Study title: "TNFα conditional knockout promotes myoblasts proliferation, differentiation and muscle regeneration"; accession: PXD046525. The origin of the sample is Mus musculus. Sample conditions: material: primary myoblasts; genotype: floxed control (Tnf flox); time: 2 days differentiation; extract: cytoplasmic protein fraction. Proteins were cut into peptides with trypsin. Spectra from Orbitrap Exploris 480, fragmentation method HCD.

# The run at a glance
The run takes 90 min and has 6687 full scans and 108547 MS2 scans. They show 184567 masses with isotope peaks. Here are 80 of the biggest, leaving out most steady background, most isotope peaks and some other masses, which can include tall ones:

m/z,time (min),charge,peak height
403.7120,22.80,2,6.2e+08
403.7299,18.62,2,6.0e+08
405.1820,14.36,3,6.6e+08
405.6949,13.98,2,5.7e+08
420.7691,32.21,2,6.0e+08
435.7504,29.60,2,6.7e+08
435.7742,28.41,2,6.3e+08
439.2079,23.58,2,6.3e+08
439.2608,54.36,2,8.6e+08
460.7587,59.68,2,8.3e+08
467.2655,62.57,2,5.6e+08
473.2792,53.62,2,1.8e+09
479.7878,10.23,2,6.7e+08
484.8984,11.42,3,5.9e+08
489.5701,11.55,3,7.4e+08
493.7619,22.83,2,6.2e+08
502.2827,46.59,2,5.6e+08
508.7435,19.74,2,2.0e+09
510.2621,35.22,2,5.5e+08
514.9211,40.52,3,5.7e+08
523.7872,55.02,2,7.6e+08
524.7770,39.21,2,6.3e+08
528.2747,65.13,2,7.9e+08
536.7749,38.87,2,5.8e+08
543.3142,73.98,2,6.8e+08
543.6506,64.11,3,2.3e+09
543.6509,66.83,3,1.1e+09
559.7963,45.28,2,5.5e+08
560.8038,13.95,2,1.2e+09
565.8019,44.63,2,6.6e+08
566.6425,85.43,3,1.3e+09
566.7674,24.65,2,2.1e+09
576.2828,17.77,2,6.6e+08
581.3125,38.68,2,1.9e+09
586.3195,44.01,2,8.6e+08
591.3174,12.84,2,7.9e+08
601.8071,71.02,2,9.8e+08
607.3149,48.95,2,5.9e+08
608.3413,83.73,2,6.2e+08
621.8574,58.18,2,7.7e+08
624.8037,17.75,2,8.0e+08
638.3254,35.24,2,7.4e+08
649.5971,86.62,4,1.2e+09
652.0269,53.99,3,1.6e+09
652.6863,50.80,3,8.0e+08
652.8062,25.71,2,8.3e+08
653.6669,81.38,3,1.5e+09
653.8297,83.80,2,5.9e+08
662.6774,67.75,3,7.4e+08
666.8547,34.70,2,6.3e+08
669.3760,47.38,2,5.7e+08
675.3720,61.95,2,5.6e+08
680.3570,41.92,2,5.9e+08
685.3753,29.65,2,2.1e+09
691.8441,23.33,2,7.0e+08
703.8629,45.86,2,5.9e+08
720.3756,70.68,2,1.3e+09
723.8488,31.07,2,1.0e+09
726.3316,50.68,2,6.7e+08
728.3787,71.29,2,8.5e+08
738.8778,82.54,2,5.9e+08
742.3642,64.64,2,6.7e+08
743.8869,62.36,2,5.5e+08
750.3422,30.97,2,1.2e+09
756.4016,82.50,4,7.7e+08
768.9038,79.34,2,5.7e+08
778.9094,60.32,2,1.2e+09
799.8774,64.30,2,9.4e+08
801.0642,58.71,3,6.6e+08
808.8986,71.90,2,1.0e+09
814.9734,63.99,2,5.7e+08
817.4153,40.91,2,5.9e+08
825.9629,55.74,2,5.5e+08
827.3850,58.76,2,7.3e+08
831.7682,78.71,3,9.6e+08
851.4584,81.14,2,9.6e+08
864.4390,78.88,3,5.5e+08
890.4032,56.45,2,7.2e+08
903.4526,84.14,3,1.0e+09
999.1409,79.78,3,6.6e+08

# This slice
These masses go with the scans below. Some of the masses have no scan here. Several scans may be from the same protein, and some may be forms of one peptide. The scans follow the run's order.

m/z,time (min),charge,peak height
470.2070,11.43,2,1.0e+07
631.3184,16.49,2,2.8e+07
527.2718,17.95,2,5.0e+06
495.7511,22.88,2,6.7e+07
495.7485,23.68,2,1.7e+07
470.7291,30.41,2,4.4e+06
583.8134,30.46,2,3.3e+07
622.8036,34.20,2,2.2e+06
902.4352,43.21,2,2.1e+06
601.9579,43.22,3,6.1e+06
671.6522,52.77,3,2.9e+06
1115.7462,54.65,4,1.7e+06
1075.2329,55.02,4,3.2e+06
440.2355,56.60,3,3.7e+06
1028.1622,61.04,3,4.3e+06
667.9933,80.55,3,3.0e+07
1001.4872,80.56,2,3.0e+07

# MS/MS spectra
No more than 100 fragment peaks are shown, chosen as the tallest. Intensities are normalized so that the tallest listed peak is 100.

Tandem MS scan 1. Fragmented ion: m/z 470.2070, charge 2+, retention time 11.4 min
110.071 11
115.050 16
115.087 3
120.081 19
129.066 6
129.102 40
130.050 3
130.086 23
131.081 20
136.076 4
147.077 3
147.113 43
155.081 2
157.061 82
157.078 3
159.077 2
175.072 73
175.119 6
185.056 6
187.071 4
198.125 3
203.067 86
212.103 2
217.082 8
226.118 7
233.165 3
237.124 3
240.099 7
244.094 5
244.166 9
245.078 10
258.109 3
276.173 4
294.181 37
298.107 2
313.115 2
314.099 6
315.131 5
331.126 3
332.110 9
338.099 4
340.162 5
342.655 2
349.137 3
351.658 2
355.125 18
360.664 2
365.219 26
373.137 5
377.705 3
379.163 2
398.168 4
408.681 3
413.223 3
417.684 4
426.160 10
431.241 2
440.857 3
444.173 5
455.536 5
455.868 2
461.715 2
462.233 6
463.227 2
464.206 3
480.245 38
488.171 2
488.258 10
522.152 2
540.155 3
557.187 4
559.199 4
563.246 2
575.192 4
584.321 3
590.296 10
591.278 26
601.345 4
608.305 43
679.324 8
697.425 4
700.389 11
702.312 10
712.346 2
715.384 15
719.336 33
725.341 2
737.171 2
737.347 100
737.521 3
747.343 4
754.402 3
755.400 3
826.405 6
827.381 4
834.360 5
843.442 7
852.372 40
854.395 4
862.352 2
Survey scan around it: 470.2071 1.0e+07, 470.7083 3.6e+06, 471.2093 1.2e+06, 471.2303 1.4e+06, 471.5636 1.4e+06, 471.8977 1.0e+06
Plausible peptides:
* SDEQDAFK 99%
Source protein: a variant or close relative of Prolyl 4-hydroxylase subunit alpha-2 (P4ha2, Q60716)
Fragment ions: Imm-F 120.081, y_1-18 129.102, y_1-17 130.086, y_1 147.113, internal-DA-28 159.077, a_2 175.072, b_2-18 185.056, internal-DA 187.071, b_2 203.067, internal-DE-28 217.082, internal-EQ-18 240.099, internal-QD 244.094, internal-DE 245.078, internal-EQ 258.109, y_2-18 276.173, y_2 294.181, b_3-18 314.099, internal-QDA 315.131, b_3 332.110, internal-DEQ-18 355.125, y_6-17(2+) 360.664, y_3 365.219, internal-DEQ 373.137, y_7-18(2+) 417.684, internal-EQDA 444.173, y_4-18 462.233, y_4 480.245, b_5-18 557.187, b_5 575.192, y_5-18 590.296, y_5-17 591.278, y_5 608.305, y_6-18 719.336, y_6 737.347, y_7-18 834.360, y_7 852.372

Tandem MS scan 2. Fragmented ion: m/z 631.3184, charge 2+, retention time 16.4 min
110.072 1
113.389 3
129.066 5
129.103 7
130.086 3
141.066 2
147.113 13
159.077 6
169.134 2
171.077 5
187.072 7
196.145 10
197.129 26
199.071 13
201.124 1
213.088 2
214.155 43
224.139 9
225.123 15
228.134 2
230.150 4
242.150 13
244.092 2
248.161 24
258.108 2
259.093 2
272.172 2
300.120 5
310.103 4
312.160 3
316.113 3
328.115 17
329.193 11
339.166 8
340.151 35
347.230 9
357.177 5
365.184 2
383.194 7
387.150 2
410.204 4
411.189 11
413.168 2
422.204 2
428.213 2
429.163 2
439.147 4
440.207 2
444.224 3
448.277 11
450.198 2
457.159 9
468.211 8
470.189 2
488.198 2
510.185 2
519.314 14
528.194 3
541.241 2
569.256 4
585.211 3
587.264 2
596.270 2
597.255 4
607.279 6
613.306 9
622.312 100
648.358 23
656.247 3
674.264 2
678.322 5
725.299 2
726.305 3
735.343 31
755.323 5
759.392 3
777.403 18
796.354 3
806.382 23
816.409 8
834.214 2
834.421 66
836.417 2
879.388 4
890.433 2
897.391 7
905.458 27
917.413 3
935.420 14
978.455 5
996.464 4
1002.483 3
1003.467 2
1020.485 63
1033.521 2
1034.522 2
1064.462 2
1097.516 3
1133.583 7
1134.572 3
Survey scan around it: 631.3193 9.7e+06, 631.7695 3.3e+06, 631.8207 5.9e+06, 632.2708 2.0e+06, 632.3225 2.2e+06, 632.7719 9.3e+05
Plausible peptides:
* QLDAGEEATVTK 99%
Source protein: Prolyl 4-hydroxylase subunit alpha-2 (P4ha2, Q60716)
Fragment ions: internal-AG 129.066, y_1-18 129.103, y_1-17 130.086, y_1 147.113, internal-DA-28 159.077, internal-DA 187.072, internal-TV 201.124, a_2 214.155, b_2-18 224.139, b_2-17 225.123, y_2-18 230.150, b_2 242.150, internal-DAG 244.092, y_2 248.161, internal-AGE 258.108, internal-EE 259.093, internal-GEE 316.113, b_3-18 339.166, b_3-17 340.151, y_3 347.230, b_3 357.177, internal-AGEE 387.150, b_4-18 410.204, b_4-17 411.189, b_4 428.213, y_9-18(2+) 444.224, y_4 448.277, b_5-17 468.211, y_5 519.314, b_6-18 596.270, b_6-17 597.255, prec-18(2+) 622.312, y_6 648.358, y_7-18 759.392, y_7 777.403, b_8-18 796.354, y_8-18 816.409, y_8 834.421, b_9-18 897.391, y_9 905.458, b_10-18 996.464, y_10-18 1002.483, y_10-17 1003.467, y_10 1020.485, b_11-18 1097.516

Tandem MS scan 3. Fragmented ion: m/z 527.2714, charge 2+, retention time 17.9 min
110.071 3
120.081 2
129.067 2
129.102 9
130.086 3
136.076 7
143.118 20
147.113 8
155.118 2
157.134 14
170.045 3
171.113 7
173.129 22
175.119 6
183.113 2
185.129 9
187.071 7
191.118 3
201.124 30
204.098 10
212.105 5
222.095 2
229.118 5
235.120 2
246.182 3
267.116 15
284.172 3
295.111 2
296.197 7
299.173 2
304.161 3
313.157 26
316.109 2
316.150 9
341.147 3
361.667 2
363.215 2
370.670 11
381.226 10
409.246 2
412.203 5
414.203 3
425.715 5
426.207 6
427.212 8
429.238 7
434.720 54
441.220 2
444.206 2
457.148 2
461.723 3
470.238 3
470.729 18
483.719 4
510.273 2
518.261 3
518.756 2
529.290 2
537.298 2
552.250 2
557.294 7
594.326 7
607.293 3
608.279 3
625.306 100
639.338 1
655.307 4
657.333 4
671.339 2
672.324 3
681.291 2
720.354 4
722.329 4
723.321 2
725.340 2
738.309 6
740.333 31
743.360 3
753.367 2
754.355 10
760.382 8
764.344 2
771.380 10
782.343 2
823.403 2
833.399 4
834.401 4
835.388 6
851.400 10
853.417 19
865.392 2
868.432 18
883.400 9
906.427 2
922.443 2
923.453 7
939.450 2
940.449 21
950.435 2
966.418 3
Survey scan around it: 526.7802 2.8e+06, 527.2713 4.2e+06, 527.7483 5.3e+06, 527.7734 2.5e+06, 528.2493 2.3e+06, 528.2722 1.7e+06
Plausible peptides:
* LSLDPSHER 99%
Source protein: Prolyl 4-hydroxylase subunit alpha-2 (P4ha2, Q60716)
Fragment ions: Imm-H 110.071, a_2 173.129, y_1 175.119, b_2-18 183.113, b_2 201.124, internal-LD 229.118, b_3-18 296.197, y_2 304.161, y_5(2+) 313.157, internal-SLD 316.150, y_6-18(2+) 361.667, y_6(2+) 370.670, y_7(2+) 427.212, b_4 429.238, y_3 441.220, y_8-18(2+) 461.723, y_8(2+) 470.729, prec-18(2+) 518.261, prec-17(2+) 518.756, y_5-18 607.293, y_5-17 608.279, y_5 625.306, y_6-18 722.329, y_6 740.333, y_7 853.417, y_8-18 922.443, y_8 940.449

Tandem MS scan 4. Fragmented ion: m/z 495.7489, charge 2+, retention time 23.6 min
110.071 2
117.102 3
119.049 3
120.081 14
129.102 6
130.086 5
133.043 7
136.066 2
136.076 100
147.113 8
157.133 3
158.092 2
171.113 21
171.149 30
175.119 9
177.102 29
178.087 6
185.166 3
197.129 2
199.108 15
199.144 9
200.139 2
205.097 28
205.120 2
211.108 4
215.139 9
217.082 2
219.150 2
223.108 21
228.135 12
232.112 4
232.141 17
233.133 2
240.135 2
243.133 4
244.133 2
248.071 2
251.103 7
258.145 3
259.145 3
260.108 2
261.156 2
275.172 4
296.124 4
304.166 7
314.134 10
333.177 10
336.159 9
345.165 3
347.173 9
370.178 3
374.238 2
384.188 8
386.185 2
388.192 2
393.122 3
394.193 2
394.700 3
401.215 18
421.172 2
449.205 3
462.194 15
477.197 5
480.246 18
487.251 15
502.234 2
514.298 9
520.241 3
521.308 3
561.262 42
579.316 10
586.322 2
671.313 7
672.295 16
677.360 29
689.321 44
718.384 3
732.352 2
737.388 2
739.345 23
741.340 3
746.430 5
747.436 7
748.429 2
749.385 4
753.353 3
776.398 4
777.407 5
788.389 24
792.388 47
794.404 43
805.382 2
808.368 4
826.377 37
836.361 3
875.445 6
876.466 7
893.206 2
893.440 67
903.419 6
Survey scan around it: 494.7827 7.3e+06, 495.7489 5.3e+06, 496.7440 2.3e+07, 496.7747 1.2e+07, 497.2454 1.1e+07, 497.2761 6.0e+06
Plausible peptides:
* PTDYLPER 99%
Source protein: Prolyl 4-hydroxylase subunit alpha-2 (P4ha2, Q60716)
Fragment ions: Imm-Y 136.076, y_1-17 158.092, a_2 171.113, y_1 175.119, b_2 199.108, b_3-18 296.124, b_3 314.134, y_3-17 384.188, y_3 401.215, a_4 449.205, b_4 477.197, y_4 514.298, y_5 677.360, y_6 792.388, y_7 893.440

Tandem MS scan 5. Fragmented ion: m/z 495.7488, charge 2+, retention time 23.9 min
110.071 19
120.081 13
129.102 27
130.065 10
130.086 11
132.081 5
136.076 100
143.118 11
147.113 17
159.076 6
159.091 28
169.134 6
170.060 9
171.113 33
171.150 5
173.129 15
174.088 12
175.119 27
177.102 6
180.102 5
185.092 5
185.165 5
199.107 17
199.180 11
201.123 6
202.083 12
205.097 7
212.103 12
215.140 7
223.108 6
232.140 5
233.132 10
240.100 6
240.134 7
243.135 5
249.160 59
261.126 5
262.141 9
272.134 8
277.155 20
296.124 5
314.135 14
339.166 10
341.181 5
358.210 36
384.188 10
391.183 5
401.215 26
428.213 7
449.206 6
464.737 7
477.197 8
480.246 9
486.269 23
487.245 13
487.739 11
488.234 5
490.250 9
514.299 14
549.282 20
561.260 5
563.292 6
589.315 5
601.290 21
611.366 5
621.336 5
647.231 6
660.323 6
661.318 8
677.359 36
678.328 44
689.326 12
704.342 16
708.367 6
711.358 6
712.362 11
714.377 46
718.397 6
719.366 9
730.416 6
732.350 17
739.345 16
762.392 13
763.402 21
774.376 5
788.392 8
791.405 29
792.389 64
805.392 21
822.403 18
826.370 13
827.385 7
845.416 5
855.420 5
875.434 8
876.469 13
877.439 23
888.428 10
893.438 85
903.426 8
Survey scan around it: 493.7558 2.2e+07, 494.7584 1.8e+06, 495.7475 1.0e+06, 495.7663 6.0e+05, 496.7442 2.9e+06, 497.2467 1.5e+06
Same precursor as scan 4 and at about the same time. Recurring here: scan 4's b_3, b_4, y_1, y_3, y_4, y_5, y_6 and y_7.
Plausible peptides:
* PTDYLPER 99%
Source protein: Prolyl 4-hydroxylase subunit alpha-2 (P4ha2, Q60716)
Fragment ions: Imm-Y 136.076, a_2 171.113, y_1 175.119, b_2 199.107, b_3-18 296.124, b_3 314.135, y_3-17 384.188, y_3 401.215, a_4 449.206, b_4 477.197, y_4 514.299, y_5 677.359, y_6-18 774.376, y_6 792.389, y_7-18 875.434, y_7 893.438

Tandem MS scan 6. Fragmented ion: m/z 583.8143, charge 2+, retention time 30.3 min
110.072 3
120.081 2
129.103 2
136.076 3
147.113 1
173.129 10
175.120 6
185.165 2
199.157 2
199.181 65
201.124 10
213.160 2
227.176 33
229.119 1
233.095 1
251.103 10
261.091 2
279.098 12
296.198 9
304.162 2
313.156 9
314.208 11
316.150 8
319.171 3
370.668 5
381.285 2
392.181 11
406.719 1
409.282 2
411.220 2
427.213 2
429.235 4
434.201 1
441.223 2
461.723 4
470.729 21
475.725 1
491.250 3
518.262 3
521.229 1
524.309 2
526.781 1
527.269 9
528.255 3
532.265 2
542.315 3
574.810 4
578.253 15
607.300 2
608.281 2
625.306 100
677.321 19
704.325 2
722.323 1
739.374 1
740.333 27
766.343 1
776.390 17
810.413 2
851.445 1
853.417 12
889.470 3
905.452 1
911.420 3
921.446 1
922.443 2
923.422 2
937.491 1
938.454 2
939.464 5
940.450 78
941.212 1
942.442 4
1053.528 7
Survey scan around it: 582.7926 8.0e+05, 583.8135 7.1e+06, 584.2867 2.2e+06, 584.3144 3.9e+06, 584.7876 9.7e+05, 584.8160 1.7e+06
Compared with scan 3, this peptide measures about 113.09 Da heavier. The peaks in common include scan 3's y_5, y_5(2+), y_6, y_6(2+), y_7, y_7(2+), y_8 and y_8(2+). Moved by the same mass: that scan's b_2 to 314.208 (b_3 here), b_4 to 542.315 (b_5 here).
Plausible peptides:
* LLSLDPSHER 99%
Source protein: Prolyl 4-hydroxylase subunit alpha-2 (P4ha2, Q60716)
Fragment ions: Imm-H 110.072, internal-LS-28 173.129, y_1 175.120, a_2 199.181, internal-LS 201.124, b_2 227.176, internal-LD 229.119, b_3-18 296.198, y_2 304.162, y_5(2+) 313.156, b_3 314.208, internal-SLD 316.150, y_6(2+) 370.668, b_4-18 409.282, y_7(2+) 427.213, internal-LSLD 429.235, y_3 441.223, y_8-18(2+) 461.723, y_8(2+) 470.729, y_9-18(2+) 518.262, b_5-18 524.309, y_9(2+) 527.269, y_4 528.255, b_5 542.315, prec-18(2+) 574.810, y_5-18 607.300, y_5-17 608.281, y_5 625.306, y_6-18 722.323, y_6 740.333, y_7 853.417, y_8-18 922.443, y_8-17 923.422, y_8 940.450, y_9 1053.528
Likely interfering peptide: DYIVVGSDSGR, 2+, precursor 584.29. Ions: b_2 279.098, y_3 319.171, b_3 392.181, y_4 434.201, b_4 491.250, y_5 521.229, y_6 578.253, y_7 677.321, y_8 776.390, y_9 889.470

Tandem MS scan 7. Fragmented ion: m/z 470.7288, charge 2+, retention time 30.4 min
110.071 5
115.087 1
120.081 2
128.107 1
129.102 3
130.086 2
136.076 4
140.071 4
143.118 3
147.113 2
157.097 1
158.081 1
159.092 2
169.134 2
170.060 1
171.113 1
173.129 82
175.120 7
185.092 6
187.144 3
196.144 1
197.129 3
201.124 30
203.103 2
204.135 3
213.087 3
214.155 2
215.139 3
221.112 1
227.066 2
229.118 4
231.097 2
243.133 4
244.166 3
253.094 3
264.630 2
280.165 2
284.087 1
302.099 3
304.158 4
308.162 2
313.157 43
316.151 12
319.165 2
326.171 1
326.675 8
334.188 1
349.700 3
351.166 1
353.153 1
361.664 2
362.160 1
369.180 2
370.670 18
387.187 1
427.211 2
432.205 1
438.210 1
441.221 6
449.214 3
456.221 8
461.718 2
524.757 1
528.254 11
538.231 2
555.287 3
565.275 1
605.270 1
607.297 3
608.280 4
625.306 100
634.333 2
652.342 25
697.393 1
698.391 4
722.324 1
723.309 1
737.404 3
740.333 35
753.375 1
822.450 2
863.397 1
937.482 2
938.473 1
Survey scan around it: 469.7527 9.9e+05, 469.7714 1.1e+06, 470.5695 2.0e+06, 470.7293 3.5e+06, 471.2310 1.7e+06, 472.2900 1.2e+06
Against scan 3, this peptide measures about 113.09 Da lighter. Shared peaks include scan 3's y_1, y_3, y_5, y_5(2+), y_6, y_6(2+) and y_7(2+). Moved by the same mass: that scan's b_4 to 316.151 (b_3 here).
Plausible peptides:
* SLDPSHER 99%
Source protein: Prolyl 4-hydroxylase subunit alpha-2 (P4ha2, Q60716)
Fragment ions: Imm-H 110.071, internal-PS-28 157.097, a_2 173.129, y_1 175.120, internal-PS 185.092, b_2 201.124, internal-DP 213.087, internal-LD 229.118, y_4(2+) 264.630, y_5(2+) 313.157, b_3 316.151, internal-LDP 326.171, y_6-18(2+) 361.664, y_6-17(2+) 362.160, y_6(2+) 370.670, y_7(2+) 427.211, y_3 441.221, y_4 528.254, y_5-18 607.297, y_5-17 608.280, y_5 625.306, y_6-18 722.324, y_6-17 723.309, y_6 740.333

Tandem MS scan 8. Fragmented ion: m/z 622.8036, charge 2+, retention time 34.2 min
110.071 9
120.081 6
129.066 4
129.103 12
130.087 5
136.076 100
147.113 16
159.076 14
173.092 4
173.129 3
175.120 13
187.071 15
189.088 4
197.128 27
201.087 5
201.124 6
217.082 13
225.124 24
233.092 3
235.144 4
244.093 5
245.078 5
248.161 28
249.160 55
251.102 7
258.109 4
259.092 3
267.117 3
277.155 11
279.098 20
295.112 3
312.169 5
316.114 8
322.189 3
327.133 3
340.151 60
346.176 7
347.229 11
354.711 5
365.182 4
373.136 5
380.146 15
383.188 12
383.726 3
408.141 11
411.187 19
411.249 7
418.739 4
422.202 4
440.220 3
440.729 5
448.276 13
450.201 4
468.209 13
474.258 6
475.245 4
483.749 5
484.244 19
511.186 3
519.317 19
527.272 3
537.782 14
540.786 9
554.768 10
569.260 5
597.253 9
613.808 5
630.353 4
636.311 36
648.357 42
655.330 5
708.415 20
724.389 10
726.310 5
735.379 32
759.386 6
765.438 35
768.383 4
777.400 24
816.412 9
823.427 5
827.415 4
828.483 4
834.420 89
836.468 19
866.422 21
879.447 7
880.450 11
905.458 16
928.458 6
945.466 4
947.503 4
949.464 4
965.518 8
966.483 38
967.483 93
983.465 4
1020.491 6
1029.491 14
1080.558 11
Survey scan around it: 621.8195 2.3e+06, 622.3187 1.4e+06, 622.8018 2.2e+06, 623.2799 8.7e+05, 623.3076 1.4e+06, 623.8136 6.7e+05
Compared with scan 2, the neutral mass is about 17.03 Da lighter. Shared peaks include that scan's y_3, y_4, y_5, y_6, y_7, y_8, y_9 and y_10. Shifted by that mass: scan 2's b_2 to 225.124, b_3 to 340.151, b_4 to 411.187.
Plausible peptides:
* [Gln->pyro-Glu]-QLDAGEEATVTK 99%
Source protein: Prolyl 4-hydroxylase subunit alpha-2 (P4ha2, Q60716)
Fragment ions: y_1-18 129.103, y_1-17 130.087, y_1 147.113, a_2 197.128, b_2 225.124, internal-DAG 244.093, y_2 248.161, internal-AGE 258.109, internal-GEE 316.114, b_3 340.151, y_3 347.229, internal-DAGE 373.136, b_4 411.187, y_4 448.276, b_5-18 450.201, b_5 468.209, y_5 519.317, a_6 569.260, b_6 597.253, y_6 648.357, y_7-18 759.386, y_7 777.400, y_8-18 816.412, y_8 834.420, y_9 905.458, y_10 1020.491
Likely interfering peptide: TDYMVGSYGPR, 2+, precursor 623.28. Ions: y_1 175.120, b_2 217.082, b_3 380.146, b_4 511.186, y_6 636.311, y_7 735.379, y_8 866.422

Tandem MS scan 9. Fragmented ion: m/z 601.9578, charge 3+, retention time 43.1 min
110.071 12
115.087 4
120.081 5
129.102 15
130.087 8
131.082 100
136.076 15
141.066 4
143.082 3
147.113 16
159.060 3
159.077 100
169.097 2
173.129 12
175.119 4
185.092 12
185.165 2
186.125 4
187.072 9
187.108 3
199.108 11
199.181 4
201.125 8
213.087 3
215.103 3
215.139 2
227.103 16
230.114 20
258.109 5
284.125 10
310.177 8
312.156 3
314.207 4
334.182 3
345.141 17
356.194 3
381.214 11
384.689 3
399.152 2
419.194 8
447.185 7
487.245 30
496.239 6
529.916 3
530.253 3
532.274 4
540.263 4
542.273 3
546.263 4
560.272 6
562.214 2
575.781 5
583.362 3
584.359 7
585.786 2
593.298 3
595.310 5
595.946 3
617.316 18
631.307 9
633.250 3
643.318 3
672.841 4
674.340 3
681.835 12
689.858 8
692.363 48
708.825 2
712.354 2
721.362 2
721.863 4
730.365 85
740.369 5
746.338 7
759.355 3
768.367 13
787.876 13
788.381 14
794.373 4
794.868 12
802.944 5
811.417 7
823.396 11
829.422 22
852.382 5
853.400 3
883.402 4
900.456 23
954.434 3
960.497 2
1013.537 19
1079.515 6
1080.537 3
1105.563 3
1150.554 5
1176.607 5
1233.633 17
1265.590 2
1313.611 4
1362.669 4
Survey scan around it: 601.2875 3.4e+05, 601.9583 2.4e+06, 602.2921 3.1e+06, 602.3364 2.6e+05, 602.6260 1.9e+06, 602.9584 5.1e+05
Plausible peptides:
* SAADPEGYLAHPVN[Deamidated]AYK 99%
Source protein: Prolyl 4-hydroxylase subunit alpha-2 (P4ha2, Q60716)
Fragment ions: Imm-H 110.071, internal-AA-28 115.087, y_1-18 129.102, y_1-17 130.087, a_2 131.082, Imm-Y 136.076, b_2-18 141.066, internal-AA 143.082, y_1 147.113, b_2 159.077, internal-DP-28 185.092, internal-AD 187.072, internal-VN[Deamidated]-28 187.108, internal-PE-28 199.108, internal-DP 213.087, internal-VN[Deamidated] 215.103, internal-PE 227.103, b_3 230.114, internal-AAD 258.109, internal-ADP 284.125, y_2 310.177, internal-PVN[Deamidated] 312.156, b_4 345.141, y_3 381.214, internal-DPEG 399.152, internal-PEGY 447.185, y_4 496.239, internal-PEGYL 560.272, y_5 595.310, y_11(2+) 617.316, internal-PEGYLA 631.307, y_12-18(2+) 672.841, y_12(2+) 681.835, y_6 692.363, y_13-18(2+) 721.362, y_13-18(2+) 13C 721.863, y_13(2+) 730.365, y_14(2+) 787.876, y_14(2+) 13C 788.381, y_15(2+) 823.396, y_7 829.422, y_8 900.456, y_9 1013.537, y_10 1176.607, y_11 1233.633, y_12 1362.669

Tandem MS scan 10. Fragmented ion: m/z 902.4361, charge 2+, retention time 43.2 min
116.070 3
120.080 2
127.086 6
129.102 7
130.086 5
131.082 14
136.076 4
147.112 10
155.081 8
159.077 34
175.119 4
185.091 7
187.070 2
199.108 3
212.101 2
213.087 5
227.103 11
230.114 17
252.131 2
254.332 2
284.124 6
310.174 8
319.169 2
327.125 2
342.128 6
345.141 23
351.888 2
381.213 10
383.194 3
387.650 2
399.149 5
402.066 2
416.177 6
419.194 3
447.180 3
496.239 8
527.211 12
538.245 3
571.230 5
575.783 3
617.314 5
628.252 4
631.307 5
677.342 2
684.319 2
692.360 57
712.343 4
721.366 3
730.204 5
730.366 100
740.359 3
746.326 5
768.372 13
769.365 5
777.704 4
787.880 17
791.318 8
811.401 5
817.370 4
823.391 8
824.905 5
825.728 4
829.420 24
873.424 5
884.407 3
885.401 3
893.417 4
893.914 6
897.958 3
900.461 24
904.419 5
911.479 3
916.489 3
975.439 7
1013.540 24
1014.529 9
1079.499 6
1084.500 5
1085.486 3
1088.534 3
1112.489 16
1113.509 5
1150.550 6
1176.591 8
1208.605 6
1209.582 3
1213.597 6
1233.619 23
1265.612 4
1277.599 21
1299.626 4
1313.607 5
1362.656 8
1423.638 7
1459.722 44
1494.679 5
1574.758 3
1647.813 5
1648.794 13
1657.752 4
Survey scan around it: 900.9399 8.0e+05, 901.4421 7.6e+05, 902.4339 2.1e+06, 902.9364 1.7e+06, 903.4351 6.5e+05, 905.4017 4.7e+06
The same neutral mass as scan 9, at another charge and at about the same time. The peaks in common include that scan's y_9, y_10, y_11, y_11(2+), y_12, y_13(2+), y_14(2+) and y_15(2+).
Plausible peptides:
* SAADPEGYLAHPVN[Deamidated]AYK 99%
Source protein: Prolyl 4-hydroxylase subunit alpha-2 (P4ha2, Q60716)
Fragment ions: y_1-18 129.102, y_1-17 130.086, a_2 131.082, Imm-Y 136.076, y_1 147.112, b_2 159.077, internal-DP-28 185.091, internal-AD 187.070, internal-PE-28 199.108, b_3-18 212.101, internal-DP 213.087, internal-PE 227.103, b_3 230.114, internal-ADP 284.124, y_2 310.174, b_4-18 327.125, internal-DPE 342.128, b_4 345.141, y_3 381.213, internal-PVN[Deamidated]A 383.194, internal-DPEG 399.149, y_4 496.239, b_6 571.230, y_11(2+) 617.314, b_7 628.252, internal-PEGYLA 631.307, y_6 692.360, y_13-18(2+) 721.366, y_13(2+) 730.366, y_14(2+) 787.880, b_8 791.318, y_15(2+) 823.391, y_7 829.420, prec-18(2+) 893.417, prec-17(2+) 893.914, y_8 900.461, b_9 904.419, b_10 975.439, y_9 1013.540, a_11 1084.500, b_11 1112.489, y_10 1176.591, y_11 1233.619, y_12 1362.656, b_14 1423.638, y_13 1459.722, b_15 1494.679, y_14 1574.758, b_16 1657.752

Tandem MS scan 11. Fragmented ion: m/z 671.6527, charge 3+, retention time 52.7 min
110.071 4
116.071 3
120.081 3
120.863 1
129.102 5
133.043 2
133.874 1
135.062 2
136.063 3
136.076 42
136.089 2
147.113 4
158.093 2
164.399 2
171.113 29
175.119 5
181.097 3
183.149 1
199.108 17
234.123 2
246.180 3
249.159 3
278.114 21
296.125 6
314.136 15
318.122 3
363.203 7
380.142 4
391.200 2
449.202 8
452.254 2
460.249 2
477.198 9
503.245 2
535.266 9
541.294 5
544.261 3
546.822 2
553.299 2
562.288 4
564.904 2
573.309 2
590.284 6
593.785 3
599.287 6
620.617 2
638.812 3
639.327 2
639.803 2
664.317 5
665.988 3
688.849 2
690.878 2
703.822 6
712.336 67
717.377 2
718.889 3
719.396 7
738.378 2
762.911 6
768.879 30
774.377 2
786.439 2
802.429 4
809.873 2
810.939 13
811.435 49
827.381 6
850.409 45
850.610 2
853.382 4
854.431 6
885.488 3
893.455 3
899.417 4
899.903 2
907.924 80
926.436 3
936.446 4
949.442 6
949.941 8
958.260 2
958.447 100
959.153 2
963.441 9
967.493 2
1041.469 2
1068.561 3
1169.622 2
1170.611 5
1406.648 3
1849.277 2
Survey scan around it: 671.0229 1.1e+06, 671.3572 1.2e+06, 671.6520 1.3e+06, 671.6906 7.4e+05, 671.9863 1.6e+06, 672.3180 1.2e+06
Against scan 4, the neutral mass is about 1022.45 Da heavier. Recurring here: that scan's b_2, b_3, b_4 and y_1.
Plausible peptides:
* PTDYLPERDVYESLC[Carbamidomethyl]R 99%
Source protein: Prolyl 4-hydroxylase subunit alpha-2 (P4ha2, Q60716)
Fragment ions: Imm-C(cam) 133.043, Imm-Y 136.076, y_1-17 158.093, a_2 171.113, y_1 175.119, b_2-18 181.097, b_2 199.108, b_3-18 296.125, b_3 314.136, y_2-17 318.122, a_4 449.202, b_4 477.198, y_4 535.266, b_9(2+) 544.261, a_5 562.288, b_5 590.284, b_10(2+) 593.785, y_9(2+) 599.287, y_11-17(2+) 703.822, y_11(2+) 712.336, y_12(2+) 768.879, y_6 827.381, y_13(2+) 850.409, y_14-17(2+) 899.417, y_14(2+) 907.924, y_7 926.436, y_15-18(2+) 949.442, y_15-17(2+) 949.941, y_15(2+) 958.447, y_8 1041.469, y_11-17 1406.648

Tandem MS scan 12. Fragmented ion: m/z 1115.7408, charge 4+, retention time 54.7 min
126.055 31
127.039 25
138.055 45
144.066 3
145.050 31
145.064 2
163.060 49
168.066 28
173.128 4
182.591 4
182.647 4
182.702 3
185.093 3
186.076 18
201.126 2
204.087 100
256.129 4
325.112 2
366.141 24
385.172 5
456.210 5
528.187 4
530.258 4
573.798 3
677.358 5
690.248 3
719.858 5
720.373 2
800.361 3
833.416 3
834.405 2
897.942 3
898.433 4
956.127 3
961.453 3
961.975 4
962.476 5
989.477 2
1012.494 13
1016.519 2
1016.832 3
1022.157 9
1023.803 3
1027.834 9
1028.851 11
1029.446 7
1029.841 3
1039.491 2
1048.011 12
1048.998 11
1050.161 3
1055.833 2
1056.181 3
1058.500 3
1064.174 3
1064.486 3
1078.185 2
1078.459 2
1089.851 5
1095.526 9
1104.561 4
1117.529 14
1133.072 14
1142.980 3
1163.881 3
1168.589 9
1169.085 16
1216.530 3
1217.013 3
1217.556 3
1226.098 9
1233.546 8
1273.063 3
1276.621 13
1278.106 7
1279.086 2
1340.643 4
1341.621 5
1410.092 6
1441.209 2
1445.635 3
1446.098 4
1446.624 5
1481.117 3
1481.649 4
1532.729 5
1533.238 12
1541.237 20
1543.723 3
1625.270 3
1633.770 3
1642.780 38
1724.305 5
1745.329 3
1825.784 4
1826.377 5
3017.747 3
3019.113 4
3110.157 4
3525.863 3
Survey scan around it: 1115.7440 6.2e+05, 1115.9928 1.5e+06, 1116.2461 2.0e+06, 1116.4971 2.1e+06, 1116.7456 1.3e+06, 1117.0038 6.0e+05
Plausible peptides:
* SLSN[Glycan:HexNAc2Hex6]QTDAGLATQENLYERPTDYLPER 90%
Source protein: Prolyl 4-hydroxylase subunit alpha-2 (P4ha2, Q60716)
Fragment ions: oxonium HexNAc fragment 138.055, oxonium HexNAc fragment 144.066, oxonium HexNAc-2H2O 168.066, a_2 173.128, oxonium HexNAc-H2O 186.076, b_2 201.126, oxonium HexNAc 204.087, oxonium HexHexNAc 366.141, b_4-17 385.172, oxonium Hex2HexNAc 528.187, b_5 530.258, y_9(2+) 573.798, y_5 677.358, y_11(2+) 719.858, y_13(2+) 833.416, y_14(2+) 897.942, y_15(2+) 961.975, y_15(2+) 13C 962.476, y_16(2+) 1012.494, Y0(3+) 1027.834, y_17-17(2+) 1039.491, y_17(2+) 1048.011, b_11 1058.500, y_18-18(2+) 1095.526, y_18(2+) 1104.561, y_19(2+) 1133.072, y_20(2+) 1168.589, y_20(2+) 13C 1169.085, y_21-17(2+) 1217.556, y_21(2+) 1226.098, y_22(2+) 1276.621, y_23(2+) 1340.643, y_25(2+) 1441.209, Y0(2+) 1541.237, Y1(2+) 1642.780

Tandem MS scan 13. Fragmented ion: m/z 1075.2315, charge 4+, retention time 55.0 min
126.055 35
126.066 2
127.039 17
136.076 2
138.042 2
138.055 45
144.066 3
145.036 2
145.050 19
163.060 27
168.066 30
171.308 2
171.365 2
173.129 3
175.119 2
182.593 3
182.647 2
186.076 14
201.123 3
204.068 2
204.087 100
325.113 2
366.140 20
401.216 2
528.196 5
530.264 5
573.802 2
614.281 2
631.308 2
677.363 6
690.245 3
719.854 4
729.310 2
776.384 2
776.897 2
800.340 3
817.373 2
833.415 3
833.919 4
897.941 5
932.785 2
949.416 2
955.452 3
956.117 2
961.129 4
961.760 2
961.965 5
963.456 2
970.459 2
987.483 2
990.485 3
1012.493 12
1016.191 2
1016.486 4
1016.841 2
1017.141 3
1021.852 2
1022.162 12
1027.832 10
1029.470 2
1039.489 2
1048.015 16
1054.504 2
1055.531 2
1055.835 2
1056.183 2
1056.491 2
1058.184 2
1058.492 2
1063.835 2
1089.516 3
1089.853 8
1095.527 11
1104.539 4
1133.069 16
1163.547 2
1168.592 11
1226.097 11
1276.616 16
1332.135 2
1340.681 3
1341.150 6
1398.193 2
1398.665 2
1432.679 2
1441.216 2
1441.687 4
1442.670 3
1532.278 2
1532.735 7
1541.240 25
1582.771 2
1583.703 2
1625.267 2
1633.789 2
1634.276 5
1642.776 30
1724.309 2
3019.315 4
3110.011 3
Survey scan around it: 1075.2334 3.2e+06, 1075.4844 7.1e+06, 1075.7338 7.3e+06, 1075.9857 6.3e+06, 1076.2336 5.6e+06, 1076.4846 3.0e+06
Plausible peptides:
* SLSN[Glycan:HexNAc2Hex5]QTDAGLATQENLYERPTDYLPER 90%
Source protein: Prolyl 4-hydroxylase subunit alpha-2 (P4ha2, Q60716)
Fragment ions: Imm-Y 136.076, oxonium HexNAc fragment 138.055, oxonium HexNAc fragment 144.066, oxonium HexNAc-2H2O 168.066, a_2 173.129, y_1 175.119, oxonium HexNAc-H2O 186.076, b_2 201.123, oxonium HexNAc 204.087, oxonium HexHexNAc 366.140, y_3 401.216, oxonium Hex2HexNAc 528.196, b_5 530.264, y_9(2+) 573.802, b_6-17 614.281, b_6 631.308, y_5 677.363, y_11(2+) 719.854, b_7-17 729.310, y_12(2+) 776.384, b_8-17 800.340, b_8 817.373, y_13(2+) 833.415, y_13(2+) 13C 833.919, y_14(2+) 897.941, y_25(3+) 961.129, y_15(2+) 961.965, b_10-17 970.459, b_10 987.483, y_8 990.485, y_16(2+) 1012.493, Y0(3+) 1027.832, y_17-17(2+) 1039.489, y_17(2+) 1048.015, b_11 1058.492, y_18-18(2+) 1095.527, y_18(2+) 1104.539, y_19(2+) 1133.069, y_20(2+) 1168.592, y_21(2+) 1226.097, y_22(2+) 1276.616, b_24-18(2+) 1332.135, b_24(2+) 1341.150, b_14-18 1398.665, y_25-17(2+) 1432.679, Y0(2+) 1541.240, Y1(2+) 1642.776

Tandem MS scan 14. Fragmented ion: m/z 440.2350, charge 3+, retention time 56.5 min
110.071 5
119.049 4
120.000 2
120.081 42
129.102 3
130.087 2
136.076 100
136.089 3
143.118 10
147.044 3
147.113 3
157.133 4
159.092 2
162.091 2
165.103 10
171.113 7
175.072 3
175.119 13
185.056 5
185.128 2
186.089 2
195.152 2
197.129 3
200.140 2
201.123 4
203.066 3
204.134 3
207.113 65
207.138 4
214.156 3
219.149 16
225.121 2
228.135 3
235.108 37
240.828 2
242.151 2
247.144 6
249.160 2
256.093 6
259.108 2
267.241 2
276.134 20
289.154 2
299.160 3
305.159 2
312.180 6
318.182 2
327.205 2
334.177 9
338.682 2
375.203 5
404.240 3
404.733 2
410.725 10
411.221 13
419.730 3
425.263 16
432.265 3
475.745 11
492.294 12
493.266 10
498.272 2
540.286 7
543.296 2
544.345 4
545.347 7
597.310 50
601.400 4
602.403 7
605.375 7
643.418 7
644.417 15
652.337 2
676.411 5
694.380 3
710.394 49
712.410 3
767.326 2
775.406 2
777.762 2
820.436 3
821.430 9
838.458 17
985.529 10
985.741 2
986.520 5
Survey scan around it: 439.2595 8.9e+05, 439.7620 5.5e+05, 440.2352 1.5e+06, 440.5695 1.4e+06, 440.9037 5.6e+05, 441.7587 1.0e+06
Plausible peptides:
* YAVFQLGDLHR 99%
Source protein: Prolyl 4-hydroxylase subunit alpha-2 (P4ha2, Q60716)
Fragment ions: Imm-H 110.071, Imm-F 120.081, Imm-Y 136.076, internal-AV-28 143.118, internal-AV 171.113, y_1 175.119, a_2 207.113, internal-QL-28 214.156, internal-VF-28 219.149, b_2 235.108, internal-QL 242.151, internal-VF 247.144, internal-FQ 276.134, y_5(2+) 299.160, y_2 312.180, internal-AVF 318.182, b_3 334.177, internal-VFQ 375.203, y_7-18(2+) 410.725, y_7-17(2+) 411.221, y_7(2+) 419.730, y_3 425.263, y_8(2+) 493.266, y_4 540.286, y_5 597.310, y_6 710.394, y_7-18 820.436, y_7-17 821.430, y_7 838.458, y_8 985.529

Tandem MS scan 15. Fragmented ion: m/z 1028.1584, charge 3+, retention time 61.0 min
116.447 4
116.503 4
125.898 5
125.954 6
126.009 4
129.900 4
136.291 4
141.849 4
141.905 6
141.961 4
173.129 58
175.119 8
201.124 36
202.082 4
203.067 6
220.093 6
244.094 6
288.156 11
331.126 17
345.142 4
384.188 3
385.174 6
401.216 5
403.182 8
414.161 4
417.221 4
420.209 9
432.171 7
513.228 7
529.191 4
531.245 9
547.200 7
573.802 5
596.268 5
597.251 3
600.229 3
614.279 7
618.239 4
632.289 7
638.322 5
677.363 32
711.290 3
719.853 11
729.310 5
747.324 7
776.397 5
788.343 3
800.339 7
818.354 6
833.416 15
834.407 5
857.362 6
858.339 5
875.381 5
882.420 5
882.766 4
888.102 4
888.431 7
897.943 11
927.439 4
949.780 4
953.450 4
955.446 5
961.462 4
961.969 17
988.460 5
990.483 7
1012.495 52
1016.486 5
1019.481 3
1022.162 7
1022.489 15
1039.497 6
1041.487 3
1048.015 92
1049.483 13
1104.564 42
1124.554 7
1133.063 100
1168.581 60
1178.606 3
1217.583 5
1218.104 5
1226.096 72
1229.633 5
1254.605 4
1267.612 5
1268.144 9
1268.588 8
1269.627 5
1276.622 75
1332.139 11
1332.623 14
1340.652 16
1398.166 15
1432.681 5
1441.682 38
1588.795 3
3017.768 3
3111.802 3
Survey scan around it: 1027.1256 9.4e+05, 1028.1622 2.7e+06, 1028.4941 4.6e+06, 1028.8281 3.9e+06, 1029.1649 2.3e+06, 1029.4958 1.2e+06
Relative to scan 4, this peptide measures about 2091.97 Da heavier. Recurring here: that scan's y_1, y_3 and y_5.
Plausible peptides:
* SLSN[Deamidated]QTDAGLATQENLYERPTDYLPER 99%
Source protein: Prolyl 4-hydroxylase subunit alpha-2 (P4ha2, Q60716)
Fragment ions: a_2 173.129, y_1 175.119, b_2 201.124, internal-SN[Deamidated] 203.067, internal-N[Deamidated]Q 244.094, b_3 288.156, internal-SN[Deamidated]Q 331.126, internal-N[Deamidated]QT 345.142, y_3-17 384.188, b_4-18 385.174, y_3 401.216, b_4 403.182, internal-SN[Deamidated]QT 432.171, b_5-18 513.228, b_5 531.245, y_9(2+) 573.802, b_6-18 614.279, b_6 632.289, y_10(2+) 638.322, y_5 677.363, y_11(2+) 719.853, b_7-18 729.310, b_7 747.324, y_12(2+) 776.397, b_8-18 800.339, b_8 818.354, y_13(2+) 833.416, b_9-18 857.362, b_9 875.381, y_14(2+) 897.943, y_15-17(2+) 953.450, y_15(2+) 961.969, b_10 988.460, y_8 990.483, y_16(2+) 1012.495, prec-18(3+) 1022.162, prec-17(3+) 1022.489, y_17-17(2+) 1039.497, b_11-18 1041.487, y_17(2+) 1048.015, y_18(2+) 1104.564, y_19-17(2+) 1124.554, y_19(2+) 1133.063, y_20(2+) 1168.581, y_21-17(2+) 1217.583, y_21(2+) 1226.096, y_22-18(2+) 1267.612, y_22(2+) 1276.622, y_23-17(2+) 1332.139, b_24-18(2+) 1332.623, y_23(2+) 1340.652, y_24(2+) 1398.166, y_25-18(2+) 1432.681, y_25(2+) 1441.682

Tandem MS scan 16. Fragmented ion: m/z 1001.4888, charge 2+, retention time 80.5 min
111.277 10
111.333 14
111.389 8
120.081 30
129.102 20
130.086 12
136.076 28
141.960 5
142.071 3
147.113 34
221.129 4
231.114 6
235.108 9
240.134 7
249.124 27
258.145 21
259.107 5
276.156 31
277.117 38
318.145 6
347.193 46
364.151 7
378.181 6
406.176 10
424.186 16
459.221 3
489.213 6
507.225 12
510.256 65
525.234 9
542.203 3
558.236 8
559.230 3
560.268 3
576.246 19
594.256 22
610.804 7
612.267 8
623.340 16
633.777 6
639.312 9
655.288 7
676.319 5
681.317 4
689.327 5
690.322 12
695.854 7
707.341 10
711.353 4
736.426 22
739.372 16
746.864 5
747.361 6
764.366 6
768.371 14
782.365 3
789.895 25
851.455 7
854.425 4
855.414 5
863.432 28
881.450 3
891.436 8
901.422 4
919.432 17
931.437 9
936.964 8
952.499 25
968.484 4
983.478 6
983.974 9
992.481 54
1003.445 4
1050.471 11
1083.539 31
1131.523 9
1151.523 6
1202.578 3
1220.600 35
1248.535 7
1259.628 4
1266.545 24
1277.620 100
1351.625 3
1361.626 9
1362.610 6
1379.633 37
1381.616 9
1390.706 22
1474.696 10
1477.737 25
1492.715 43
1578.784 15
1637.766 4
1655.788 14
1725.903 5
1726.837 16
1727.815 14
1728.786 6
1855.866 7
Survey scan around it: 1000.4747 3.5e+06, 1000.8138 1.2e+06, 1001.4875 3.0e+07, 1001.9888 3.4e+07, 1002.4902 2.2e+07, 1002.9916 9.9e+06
Plausible peptides:
* EFFTSIGHMTDLIYAEK 99%
Source protein: Prolyl 4-hydroxylase subunit alpha-2 (P4ha2, Q60716)
Fragment ions: Imm-F 120.081, y_1-18 129.102, y_1-17 130.086, Imm-Y 136.076, y_1 147.113, internal-YA 235.108, a_2 249.124, y_2-18 258.145, b_2-18 259.107, y_2 276.156, b_2 277.117, y_3 347.193, internal-YAE 364.151, b_3-18 406.176, b_3 424.186, b_4-18 507.225, y_4 510.256, b_4 525.234, b_5-18 594.256, y_10(2+) 610.804, b_5 612.267, y_5 623.340, b_11(2+) 633.777, y_11(2+) 639.312, b_12-18(2+) 681.317, b_12(2+) 690.322, y_12(2+) 695.854, b_6-18 707.341, y_6 736.426, y_13(2+) 739.372, b_13(2+) 746.864, b_13(2+) 13C 747.361, b_7-18 764.366, b_7 782.365, y_14(2+) 789.895, y_7 851.455, y_15-18(2+) 854.425, y_15(2+) 863.432, a_8 891.436, b_8-18 901.422, b_8 919.432, y_16(2+) 936.964, y_8 952.499, prec-18(2+) 992.481, b_9 1050.471, y_9 1083.539, b_10 1151.523, y_10-18 1202.578, y_10 1220.600, b_11-18 1248.535, b_11 1266.545, y_11 1277.620, b_12-18 1361.626, b_12 1379.633, y_12 1390.706, b_13-18 1474.696, y_13 1477.737, b_13 1492.715, y_14 1578.784, b_14-18 1637.766, b_14 1655.788, b_16 1855.866

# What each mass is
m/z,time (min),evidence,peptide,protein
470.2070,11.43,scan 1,SDEQDAFK,a variant or close relative of P4ha2
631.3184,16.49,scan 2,QLDAGEEATVTK,P4ha2
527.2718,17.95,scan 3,LSLDPSHER,P4ha2
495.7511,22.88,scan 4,PTDYLPER,P4ha2
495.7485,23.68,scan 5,PTDYLPER,P4ha2
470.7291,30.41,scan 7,SLDPSHER,P4ha2
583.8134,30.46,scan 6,LLSLDPSHER,P4ha2
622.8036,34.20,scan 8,[Gln->pyro-Glu]-QLDAGEEATVTK,P4ha2
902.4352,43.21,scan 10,SAADPEGYLAHPVN[Deamidated]AYK,P4ha2
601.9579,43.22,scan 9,SAADPEGYLAHPVN[Deamidated]AYK,P4ha2
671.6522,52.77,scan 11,PTDYLPERDVYESLC[Carbamidomethyl]R,P4ha2
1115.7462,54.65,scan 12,SLSN[Glycan:HexNAc2Hex6]QTDAGLATQENLYERPTDYLPER,P4ha2
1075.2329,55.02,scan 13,SLSN[Glycan:HexNAc2Hex5]QTDAGLATQENLYERPTDYLPER,P4ha2
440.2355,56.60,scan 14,YAVFQLGDLHR,P4ha2
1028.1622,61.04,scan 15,SLSN[Deamidated]QTDAGLATQENLYERPTDYLPER,P4ha2
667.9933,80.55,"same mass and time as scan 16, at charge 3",EFFTSIGHMTDLIYAEK,P4ha2
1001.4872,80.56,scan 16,EFFTSIGHMTDLIYAEK,P4ha2

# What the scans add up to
- Scans 1, 2, 3, 4, 5, 6, 7, 8, 9, 10, 11, 12, 13, 14, 15 and 16: 11 peptides of Prolyl 4-hydroxylase subunit alpha-2 (P4ha2, Q60716) or of its close relatives.